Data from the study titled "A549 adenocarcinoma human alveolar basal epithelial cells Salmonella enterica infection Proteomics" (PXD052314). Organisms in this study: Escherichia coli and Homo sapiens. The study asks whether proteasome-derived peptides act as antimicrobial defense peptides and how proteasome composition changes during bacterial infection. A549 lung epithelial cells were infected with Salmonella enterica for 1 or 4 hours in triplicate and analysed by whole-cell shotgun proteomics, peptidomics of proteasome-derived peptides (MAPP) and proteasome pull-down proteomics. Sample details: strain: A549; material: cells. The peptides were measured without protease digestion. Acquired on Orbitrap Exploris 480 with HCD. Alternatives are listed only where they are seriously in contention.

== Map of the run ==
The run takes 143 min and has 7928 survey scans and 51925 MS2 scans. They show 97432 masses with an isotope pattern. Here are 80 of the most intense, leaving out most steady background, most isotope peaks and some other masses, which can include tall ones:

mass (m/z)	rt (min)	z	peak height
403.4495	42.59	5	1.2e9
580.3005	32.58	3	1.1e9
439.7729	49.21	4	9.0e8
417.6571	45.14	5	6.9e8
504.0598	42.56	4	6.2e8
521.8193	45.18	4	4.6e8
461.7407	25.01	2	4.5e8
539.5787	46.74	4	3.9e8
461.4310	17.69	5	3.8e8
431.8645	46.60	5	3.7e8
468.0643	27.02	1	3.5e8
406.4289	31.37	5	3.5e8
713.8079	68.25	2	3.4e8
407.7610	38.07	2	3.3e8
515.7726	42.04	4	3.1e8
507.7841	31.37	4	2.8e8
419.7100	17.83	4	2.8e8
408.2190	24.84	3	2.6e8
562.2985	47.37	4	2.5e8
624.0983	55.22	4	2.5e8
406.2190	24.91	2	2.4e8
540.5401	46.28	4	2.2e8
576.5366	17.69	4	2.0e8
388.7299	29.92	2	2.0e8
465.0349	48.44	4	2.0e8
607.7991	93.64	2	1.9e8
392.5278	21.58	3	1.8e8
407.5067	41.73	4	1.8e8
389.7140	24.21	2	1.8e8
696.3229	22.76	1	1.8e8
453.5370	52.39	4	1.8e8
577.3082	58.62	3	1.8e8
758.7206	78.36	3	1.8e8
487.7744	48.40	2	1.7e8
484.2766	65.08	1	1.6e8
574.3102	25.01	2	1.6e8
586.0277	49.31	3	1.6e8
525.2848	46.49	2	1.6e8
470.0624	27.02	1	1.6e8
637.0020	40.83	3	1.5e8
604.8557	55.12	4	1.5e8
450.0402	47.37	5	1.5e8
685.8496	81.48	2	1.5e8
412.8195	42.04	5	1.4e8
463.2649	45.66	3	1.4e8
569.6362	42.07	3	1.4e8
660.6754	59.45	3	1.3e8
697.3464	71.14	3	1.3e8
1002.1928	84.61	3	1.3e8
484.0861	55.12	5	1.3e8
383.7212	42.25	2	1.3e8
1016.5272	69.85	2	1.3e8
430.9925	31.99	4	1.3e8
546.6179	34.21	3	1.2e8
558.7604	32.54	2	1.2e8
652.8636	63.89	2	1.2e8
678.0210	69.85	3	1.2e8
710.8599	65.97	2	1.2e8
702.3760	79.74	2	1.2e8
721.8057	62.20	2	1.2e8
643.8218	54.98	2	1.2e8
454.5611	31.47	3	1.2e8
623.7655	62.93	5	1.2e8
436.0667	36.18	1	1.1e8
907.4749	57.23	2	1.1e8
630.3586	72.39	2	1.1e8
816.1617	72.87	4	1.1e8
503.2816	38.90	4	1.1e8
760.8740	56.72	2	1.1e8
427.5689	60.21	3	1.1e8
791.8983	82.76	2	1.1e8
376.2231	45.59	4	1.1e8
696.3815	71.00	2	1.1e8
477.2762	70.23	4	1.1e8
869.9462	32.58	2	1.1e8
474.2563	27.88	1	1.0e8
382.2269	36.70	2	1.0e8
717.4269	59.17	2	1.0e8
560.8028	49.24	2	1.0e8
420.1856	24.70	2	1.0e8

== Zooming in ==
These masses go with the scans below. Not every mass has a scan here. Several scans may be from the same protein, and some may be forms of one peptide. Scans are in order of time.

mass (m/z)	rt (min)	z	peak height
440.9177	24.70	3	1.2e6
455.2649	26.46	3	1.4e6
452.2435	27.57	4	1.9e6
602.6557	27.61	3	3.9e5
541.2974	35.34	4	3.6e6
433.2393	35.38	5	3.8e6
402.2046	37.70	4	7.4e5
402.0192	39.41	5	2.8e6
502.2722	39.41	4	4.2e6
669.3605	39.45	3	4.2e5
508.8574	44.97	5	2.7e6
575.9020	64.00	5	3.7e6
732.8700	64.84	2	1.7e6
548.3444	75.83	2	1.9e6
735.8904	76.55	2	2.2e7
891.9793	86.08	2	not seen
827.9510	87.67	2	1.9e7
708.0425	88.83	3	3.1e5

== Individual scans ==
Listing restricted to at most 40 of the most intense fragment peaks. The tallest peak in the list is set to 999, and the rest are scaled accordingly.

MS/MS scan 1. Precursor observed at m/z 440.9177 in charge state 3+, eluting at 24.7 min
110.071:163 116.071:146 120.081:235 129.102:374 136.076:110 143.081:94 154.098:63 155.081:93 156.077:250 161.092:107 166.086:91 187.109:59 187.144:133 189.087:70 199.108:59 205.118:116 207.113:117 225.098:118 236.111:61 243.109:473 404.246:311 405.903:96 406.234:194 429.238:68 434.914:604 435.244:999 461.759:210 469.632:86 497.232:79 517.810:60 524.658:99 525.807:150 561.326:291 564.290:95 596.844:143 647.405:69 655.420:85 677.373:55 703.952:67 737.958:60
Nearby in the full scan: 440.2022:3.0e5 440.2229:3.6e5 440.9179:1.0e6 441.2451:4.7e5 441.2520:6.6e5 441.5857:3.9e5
Best candidate: QAAKDLLYRRS
Confidence: confident
Alternatives: n/a
Peak identities:
p-NH3 3+	435.24
p-H2O 3+	434.91
y6 2+	404.25
y9 2+	561.33
y7 2+	461.76
y8 2+	525.81
y10 2+	596.84
imm. Y	136.08
y4-NH3	564.29
int AA	143.08
b5-NH3	497.23
y5-NH3	677.37

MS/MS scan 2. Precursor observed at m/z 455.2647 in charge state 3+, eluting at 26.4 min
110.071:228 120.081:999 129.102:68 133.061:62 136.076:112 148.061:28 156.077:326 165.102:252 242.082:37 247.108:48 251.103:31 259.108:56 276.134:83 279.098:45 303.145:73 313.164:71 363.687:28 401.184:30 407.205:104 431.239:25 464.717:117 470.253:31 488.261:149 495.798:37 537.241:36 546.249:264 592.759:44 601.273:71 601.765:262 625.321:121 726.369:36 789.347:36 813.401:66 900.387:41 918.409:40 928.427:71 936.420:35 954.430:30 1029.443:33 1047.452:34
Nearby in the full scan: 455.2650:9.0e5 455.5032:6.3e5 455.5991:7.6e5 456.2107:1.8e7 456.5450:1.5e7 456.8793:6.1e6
Best candidate: KHAKGNLQLLQN
Confidence: tentative
Alternatives: n/a
Peak identities:
imm. H	110.07
y1	133.06
b9 2+	495.80
y4-NH3	470.25
Probably mixed in: FQYDSTHGKFH (3+, m/z 456.21): y1 156.08, b2 276.13, y2 303.15, y3 431.24, y4 488.26, y5 625.32, y6 726.37, y7 813.40, y8 928.43

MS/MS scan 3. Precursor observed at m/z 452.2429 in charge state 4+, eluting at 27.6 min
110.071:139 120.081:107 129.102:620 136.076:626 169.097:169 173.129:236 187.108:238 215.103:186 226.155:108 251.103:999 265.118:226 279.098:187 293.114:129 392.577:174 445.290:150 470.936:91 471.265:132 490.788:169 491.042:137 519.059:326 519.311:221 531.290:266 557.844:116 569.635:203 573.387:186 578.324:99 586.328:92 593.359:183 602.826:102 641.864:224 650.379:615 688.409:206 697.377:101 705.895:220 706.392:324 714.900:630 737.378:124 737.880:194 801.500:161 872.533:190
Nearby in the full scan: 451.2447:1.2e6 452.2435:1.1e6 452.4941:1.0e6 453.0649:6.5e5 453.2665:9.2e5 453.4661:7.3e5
Best candidate: VDYENANKALDKARAK
Confidence: confident
Alternatives: n/a
Peak identities:
int DY-CO	251.10
y13 2+	714.90
imm. Y	136.08
y1-H2O	129.10
y12 2+	650.38
y13-NH3 2+	706.39
y14 3+	531.29
a2	187.11
int YE-CO	265.12
y12-NH3 2+	641.86
y13-H2O 2+	705.90
y6	688.41
y15 3+	569.64
y8	872.53
int DY	279.10
y5	573.39
b2	215.10
y11 2+	593.36
y7	801.50
y4	445.29
int YE	293.11
y10 2+	557.84

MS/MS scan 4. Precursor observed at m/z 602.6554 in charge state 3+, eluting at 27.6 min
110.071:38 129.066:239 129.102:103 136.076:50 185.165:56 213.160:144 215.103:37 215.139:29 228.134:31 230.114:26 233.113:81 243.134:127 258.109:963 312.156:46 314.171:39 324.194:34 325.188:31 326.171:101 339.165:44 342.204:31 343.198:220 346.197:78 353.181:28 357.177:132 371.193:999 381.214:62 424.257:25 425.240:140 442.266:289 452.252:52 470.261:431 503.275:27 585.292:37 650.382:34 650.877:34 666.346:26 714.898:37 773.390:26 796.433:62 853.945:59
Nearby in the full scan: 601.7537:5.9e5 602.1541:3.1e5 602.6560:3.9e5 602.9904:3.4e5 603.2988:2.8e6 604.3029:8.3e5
Same neutral mass as scan 3, at another charge and at about the same time. Shared peaks include that scan's b2, y12 2+ and y13 2+.
Best candidate: VDYENANKALDKARAK
Confidence: fairly confident
Alternatives: n/a
Peak identities:
y1-H2O	129.10
y14 2+	796.43
y15 2+	853.95
imm. Y	136.08
y13 2+	714.90
b2	215.10
y12 2+	650.38

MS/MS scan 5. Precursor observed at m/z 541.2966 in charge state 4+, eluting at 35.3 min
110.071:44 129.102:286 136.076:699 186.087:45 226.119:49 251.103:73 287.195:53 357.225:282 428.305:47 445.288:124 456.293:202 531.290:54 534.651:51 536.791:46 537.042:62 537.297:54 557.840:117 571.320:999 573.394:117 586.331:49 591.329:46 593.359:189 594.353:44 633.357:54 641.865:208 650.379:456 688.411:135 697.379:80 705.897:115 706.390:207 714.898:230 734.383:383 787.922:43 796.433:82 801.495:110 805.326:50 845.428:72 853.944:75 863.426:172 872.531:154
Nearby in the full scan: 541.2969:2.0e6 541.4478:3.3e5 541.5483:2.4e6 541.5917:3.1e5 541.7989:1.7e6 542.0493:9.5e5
Relative to scan 4, this peptide measures about 356.21 Da heavier. Shared peaks include that scan's y12 2+, y13 2+, y14 2+ and y15 2+. Shifted by that mass: that scan's b2 to 571.32 (b5 here).
Best candidate: RSLVDYENANKALDKARAK
Confidence: confident
Alternatives: n/a
Peak identities:
b5	571.32
imm. Y	136.08
y12 2+	650.38
b6	734.38
y1-H2O	129.10
b3	357.23
y13 2+	714.90
y12-NH3 2+	641.87
y13-NH3 2+	706.39
b4	456.29
y11 2+	593.36
b7	863.43
y8	872.53
y6	688.41
y4	445.29
y10 2+	557.84
y13-H2O 2+	705.90
y7	801.50
y14 2+	796.43
y15 2+	853.94
p-NH3 4+	537.04
p-NH3 4+ isotope	537.30
y14 3+	531.29
y5 2+	287.20
p-H2O 4+	536.79
int NA	186.09
y14-NH3 2+	787.92

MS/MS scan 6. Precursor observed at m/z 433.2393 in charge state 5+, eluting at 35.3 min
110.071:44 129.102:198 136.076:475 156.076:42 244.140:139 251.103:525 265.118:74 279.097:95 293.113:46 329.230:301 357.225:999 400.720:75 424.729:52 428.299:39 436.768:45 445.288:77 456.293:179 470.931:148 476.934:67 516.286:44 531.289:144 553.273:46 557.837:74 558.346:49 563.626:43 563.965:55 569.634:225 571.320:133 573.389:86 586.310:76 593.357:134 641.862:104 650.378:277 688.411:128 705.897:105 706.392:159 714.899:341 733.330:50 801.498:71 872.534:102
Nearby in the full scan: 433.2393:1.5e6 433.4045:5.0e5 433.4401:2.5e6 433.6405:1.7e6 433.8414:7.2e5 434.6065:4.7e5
The same neutral mass as scan 5, at another charge and at about the same time. Recurring here: scan 5's y6, y7, y8, y10 2+, y11 2+, y12 2+, y13 2+ and y14 3+.
Best candidate: RSLVDYENANKALDKARAK
Confidence: confident
Alternatives: n/a
Peak identities:
b3	357.23
int DY-CO	251.10
imm. Y	136.08
y13 2+	714.90
a3	329.23
y12 2+	650.38
y15 3+	569.63
y1-H2O	129.10
b4	456.29
y13-NH3 2+	706.39
y14 3+	531.29
b2	244.14
y11 2+	593.36
b5	571.32
y6	688.41
y13-H2O 2+	705.90
y12-NH3 2+	641.86
y8	872.53
int DY	279.10
y5	573.39
y4	445.29
y10 2+	557.84
int YE-CO	265.12
y7	801.50
y13 3+	476.93
int YE	293.11
y8 2+	436.77
a4	428.30

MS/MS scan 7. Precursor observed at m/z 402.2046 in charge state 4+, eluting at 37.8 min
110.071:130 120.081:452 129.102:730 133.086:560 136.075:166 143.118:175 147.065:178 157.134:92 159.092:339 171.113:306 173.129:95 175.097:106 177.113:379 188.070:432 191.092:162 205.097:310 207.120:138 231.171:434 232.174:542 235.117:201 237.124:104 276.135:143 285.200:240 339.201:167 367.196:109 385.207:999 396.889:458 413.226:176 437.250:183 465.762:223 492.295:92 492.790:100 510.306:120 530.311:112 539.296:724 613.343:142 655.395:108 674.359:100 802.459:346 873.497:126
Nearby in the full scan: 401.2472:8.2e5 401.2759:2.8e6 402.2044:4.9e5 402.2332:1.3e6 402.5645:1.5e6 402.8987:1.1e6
Best candidate: no peptide assigned

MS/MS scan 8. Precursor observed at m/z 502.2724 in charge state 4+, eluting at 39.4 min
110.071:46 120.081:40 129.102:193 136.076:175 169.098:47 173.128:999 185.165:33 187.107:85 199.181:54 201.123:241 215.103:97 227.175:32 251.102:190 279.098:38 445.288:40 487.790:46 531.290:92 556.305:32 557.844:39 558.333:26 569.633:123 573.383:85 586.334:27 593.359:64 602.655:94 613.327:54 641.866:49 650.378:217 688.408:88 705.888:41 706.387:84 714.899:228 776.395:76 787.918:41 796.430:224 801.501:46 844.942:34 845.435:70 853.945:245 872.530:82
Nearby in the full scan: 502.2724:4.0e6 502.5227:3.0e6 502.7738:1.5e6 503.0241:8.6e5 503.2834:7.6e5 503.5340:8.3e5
Relative to scan 5, this peptide measures about 156.10 Da lighter. The peaks in common include scan 5's y7, y8, y11 2+, y12 2+, y13 2+, y14 2+, y14 3+ and y15 2+. Shifted by that mass: scan 5's b3 to 201.12 (b2 here).
Best candidate: SLVDYENANKALDKARAK
Confidence: confident
Alternatives: n/a
Peak identities:
a2	173.13
y15 2+	853.95
b2	201.12
y13 2+	714.90
y14 2+	796.43
y12 2+	650.38
y1-H2O	129.10
int DY-CO	251.10
imm. Y	136.08
y15 3+	569.63
int VD	215.10
y16 3+	602.66
y14 3+	531.29
y6	688.41
y5	573.38
int VD-CO	187.11
y13-NH3 2+	706.39
y8	872.53
y15-NH3 2+	845.44
y11 2+	593.36
y12-NH3 2+	641.87
y7	801.50
y14-NH3 2+	787.92
y13-H2O 2+	705.89
y4	445.29
int DY	279.10
y15-H2O 2+	844.94

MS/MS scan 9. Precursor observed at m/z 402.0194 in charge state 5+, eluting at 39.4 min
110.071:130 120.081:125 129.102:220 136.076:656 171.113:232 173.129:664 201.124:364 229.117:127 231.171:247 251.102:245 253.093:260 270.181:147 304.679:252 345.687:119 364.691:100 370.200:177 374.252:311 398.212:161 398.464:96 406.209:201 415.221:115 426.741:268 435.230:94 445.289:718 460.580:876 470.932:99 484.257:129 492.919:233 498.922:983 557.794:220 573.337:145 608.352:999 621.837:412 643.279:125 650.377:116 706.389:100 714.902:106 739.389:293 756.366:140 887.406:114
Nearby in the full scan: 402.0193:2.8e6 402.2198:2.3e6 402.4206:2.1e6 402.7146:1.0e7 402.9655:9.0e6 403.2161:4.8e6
Same neutral mass as scan 8, at another charge and at about the same time. Shared peaks include scan 8's b2, y4, y12 2+ and y13 2+.
Best candidate: SLVDYENANKALDKARAK
Confidence: fairly confident
Alternatives: n/a
Peak identities:
y4	445.29
a2	173.13
imm. Y	136.08
b2	201.12
y3	374.25
y1-H2O	129.10
y12 2+	650.38
b4	415.22
y13 2+	714.90
y13-NH3 2+	706.39

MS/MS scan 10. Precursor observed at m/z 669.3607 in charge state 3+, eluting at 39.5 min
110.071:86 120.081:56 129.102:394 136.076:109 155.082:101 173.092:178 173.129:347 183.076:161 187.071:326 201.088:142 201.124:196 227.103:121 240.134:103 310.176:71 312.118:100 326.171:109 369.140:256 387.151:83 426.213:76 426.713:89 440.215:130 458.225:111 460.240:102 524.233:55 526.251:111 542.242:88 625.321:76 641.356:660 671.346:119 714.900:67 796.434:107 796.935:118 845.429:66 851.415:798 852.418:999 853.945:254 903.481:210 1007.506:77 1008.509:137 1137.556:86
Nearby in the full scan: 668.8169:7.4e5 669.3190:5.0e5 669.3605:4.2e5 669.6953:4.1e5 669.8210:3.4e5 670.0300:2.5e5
The same neutral mass as scan 8, in a different charge state and at about the same time. Shared peaks include that scan's b2, y13 2+, y14 2+ and y15 2+.
Best candidate: SLVDYENANKALDKARAK
Confidence: tentative
Alternatives: n/a
Peak identities:
y1-H2O	129.10
a2	173.13
y15 2+	853.95
y16 2+	903.48
b2	201.12
y14 2+ isotope	796.94
imm. Y	136.08
y14 2+	796.43
y13 2+	714.90
y15-NH3 2+	845.43
Probably mixed in: EAEGVPEVSEKY (2+, m/z 668.82): b2 201.09, y2 310.18, b4 387.15, y4 526.25, y5 625.32, y7 851.42, y9 1007.51

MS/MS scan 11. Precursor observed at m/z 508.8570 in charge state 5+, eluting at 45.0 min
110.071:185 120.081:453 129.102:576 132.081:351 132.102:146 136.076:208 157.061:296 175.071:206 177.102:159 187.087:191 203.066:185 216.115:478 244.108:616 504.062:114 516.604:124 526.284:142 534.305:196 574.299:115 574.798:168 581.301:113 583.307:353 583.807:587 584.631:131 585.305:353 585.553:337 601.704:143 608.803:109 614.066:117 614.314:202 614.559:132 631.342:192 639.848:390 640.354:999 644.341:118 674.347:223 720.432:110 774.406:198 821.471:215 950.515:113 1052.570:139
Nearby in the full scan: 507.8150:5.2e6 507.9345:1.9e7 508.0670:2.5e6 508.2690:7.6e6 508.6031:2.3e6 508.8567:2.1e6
Best candidate: SDTRLSEGFSIHTRDSPKCYKL
Confidence: tentative
Alternatives: n/a
Peak identities:
imm. F	120.08
y11 2+	674.35
imm. Y	136.08
a2	175.07
y13 2+	774.41
b2	203.07
imm. H	110.07
y1	132.10
y15 3+	584.63
y13 3+	516.60

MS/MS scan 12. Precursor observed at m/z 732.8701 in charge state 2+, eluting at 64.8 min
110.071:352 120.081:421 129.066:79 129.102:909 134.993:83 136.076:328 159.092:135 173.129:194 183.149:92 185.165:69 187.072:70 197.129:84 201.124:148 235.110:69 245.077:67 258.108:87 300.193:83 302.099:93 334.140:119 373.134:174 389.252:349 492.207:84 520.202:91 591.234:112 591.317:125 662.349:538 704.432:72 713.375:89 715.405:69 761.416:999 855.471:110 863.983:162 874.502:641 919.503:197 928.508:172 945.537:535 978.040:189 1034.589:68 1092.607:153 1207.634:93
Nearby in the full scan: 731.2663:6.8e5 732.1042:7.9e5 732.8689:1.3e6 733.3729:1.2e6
Best candidate: AGEDFAIVASDTRL
Confidence: confident
Alternatives: n/a
Peak identities:
y7	761.42
y8	874.50
y6	662.35
y9	945.54
imm. F	120.08
y3	389.25
b4	373.13
y9-NH3	928.51
y10	1092.61
int DFA	334.14
int GED	302.10
y11	1207.63
b5	520.20
b3	258.11
a5	492.21
b2	129.07
int GE	187.07
int ED	245.08

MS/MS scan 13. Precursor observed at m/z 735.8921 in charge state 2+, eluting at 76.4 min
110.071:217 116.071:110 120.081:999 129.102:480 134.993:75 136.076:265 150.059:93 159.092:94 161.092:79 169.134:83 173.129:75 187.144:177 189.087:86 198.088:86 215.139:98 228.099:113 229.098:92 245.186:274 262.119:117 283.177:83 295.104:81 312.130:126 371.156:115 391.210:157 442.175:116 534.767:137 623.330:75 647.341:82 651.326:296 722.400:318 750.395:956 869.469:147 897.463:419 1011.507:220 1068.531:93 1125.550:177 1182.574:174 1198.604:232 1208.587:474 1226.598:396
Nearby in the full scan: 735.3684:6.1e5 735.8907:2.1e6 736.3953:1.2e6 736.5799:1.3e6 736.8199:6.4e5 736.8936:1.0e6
Best candidate: RFSPYVFNGGTIL
Confidence: confident
Alternatives: n/a
Peak identities:
imm. F	120.08
b6	750.40
b11-H2O	1208.59
b7	897.46
b11	1226.60
a6	722.40
b5	651.33
y2	245.19
imm. Y	136.08
a11	1198.60
b8	1011.51
b10	1125.55
int TI-CO	187.14
b3	391.21
a7	869.47
b9 2+	534.77
int FN	262.12
int TI	215.14
b9	1068.53
a5	623.33

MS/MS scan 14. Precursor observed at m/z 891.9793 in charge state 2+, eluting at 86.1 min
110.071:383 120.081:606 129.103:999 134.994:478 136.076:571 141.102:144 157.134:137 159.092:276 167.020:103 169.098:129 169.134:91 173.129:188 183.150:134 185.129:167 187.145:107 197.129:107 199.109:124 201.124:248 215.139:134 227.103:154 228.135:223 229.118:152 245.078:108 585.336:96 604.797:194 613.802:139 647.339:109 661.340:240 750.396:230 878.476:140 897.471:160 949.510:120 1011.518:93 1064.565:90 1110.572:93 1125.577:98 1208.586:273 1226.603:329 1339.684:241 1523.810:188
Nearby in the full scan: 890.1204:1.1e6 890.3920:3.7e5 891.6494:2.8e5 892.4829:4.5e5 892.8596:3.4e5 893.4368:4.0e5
Against scan 13, this peptide measures about 312.17 Da heavier. Recurring here: that scan's b6, b7, b8 and b11.
Best candidate: RFSPYVFNGGTILAIAG
Confidence: fairly confident
Alternatives: n/a
Peak identities:
imm. F	120.08
imm. Y	136.08
b11	1226.60
b11-H2O	1208.59
b12	1339.68
b12-H2O 2+	661.34
b6	750.40
b11-H2O 2+	604.80
b14	1523.81
b7	897.47
b11 2+	613.80
b8	1011.52

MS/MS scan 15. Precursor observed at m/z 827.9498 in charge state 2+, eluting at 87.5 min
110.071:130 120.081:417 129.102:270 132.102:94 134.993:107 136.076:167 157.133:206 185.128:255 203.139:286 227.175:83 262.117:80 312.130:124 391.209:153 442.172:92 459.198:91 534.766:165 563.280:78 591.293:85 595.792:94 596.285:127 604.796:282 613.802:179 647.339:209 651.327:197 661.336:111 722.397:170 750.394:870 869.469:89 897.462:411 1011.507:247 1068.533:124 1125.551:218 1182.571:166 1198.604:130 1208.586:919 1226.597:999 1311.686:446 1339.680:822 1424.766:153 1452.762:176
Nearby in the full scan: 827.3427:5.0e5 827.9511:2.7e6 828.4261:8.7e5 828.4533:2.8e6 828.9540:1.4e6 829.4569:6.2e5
Relative to scan 14, this peptide measures about 128.06 Da lighter. The peaks in common include that scan's b6, b7, b8, b11, b11 2+ and b12.
Best candidate: RFSPYVFNGGTILAI
Confidence: confident
Alternatives: n/a
Peak identities:
b11	1226.60
b11-H2O	1208.59
b6	750.39
b12	1339.68
a12	1311.69
imm. F	120.08
b7	897.46
y2	203.14
b11-H2O 2+	604.80
y2-H2O	185.13
b8	1011.51
b10	1125.55
b5	651.33
b11 2+	613.80
b13	1452.76
a6	722.40
imm. Y	136.08
b9 2+	534.77
a13	1424.77
b3	391.21
a11	1198.60
b9	1068.53
b12-H2O 2+	661.34
y1	132.10
a7	869.47
int IL	227.18
int FN	262.12
b10 2+	563.28

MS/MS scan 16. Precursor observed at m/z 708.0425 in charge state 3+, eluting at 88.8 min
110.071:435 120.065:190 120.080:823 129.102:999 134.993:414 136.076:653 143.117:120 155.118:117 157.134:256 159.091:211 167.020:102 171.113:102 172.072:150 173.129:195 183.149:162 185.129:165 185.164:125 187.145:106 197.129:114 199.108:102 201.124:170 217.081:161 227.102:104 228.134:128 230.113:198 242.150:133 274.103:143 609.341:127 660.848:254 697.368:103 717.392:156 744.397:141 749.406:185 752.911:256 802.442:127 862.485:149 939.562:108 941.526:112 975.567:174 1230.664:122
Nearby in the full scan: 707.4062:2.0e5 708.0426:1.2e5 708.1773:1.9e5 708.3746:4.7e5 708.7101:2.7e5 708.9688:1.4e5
Best candidate: HAKGNLQLLQNCLAVLNGDT
Confidence: fairly confident
Alternatives: n/a
Peak identities:
imm. H	110.07
b14 2+	752.91
b12 2+	660.85
y1	120.07
b7	749.41
b9	975.57
y2-H2O	217.08
b13 2+	717.39
b8	862.49
y3-H2O	274.10
b14-NH3 2+	744.40
b11 2+	609.34
y8	802.44

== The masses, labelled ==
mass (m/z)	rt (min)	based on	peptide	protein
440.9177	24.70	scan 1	QAAKDLLYRRS	SNX6
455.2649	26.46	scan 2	KHAKGNLQLLQN (uncertain)	SNX6, if the peptide is right
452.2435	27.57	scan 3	VDYENANKALDKARAK	SNX6
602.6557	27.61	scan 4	VDYENANKALDKARAK	SNX6
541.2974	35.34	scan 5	RSLVDYENANKALDKARAK	SNX6
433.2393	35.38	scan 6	RSLVDYENANKALDKARAK	SNX6
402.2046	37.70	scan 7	unassigned	-
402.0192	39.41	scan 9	SLVDYENANKALDKARAK	SNX6
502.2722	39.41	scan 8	SLVDYENANKALDKARAK	SNX6
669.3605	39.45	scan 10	SLVDYENANKALDKARAK (uncertain)	SNX6, if the peptide is right
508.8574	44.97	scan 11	SDTRLSEGFSIHTRDSPKCYKL (uncertain)	PSMB1, if the peptide is right
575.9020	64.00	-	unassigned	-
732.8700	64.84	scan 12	AGEDFAIVASDTRL	PSMB1
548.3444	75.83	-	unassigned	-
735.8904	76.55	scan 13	RFSPYVFNGGTIL	PSMB1
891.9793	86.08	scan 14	RFSPYVFNGGTILAIAG	PSMB1
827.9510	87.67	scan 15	RFSPYVFNGGTILAI	PSMB1
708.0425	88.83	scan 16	HAKGNLQLLQNCLAVLNGDT	SNX6

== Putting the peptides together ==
- Scans 1, 3, 4, 5, 6, 8, 9 and 16: 5 peptides of Sorting nexin-6 (SNX6, Q9UNH7). These scans cover residues 304-333 and 387-406 of its 406 residues. Scans 2 and 10 may belong here too.
- Scans 12, 13, 14 and 15: 4 peptides of Proteasome subunit beta type-1 (PSMB1, P20618). These scans cover residues 29-57 of its 241 residues. Scan 11 may belong here too.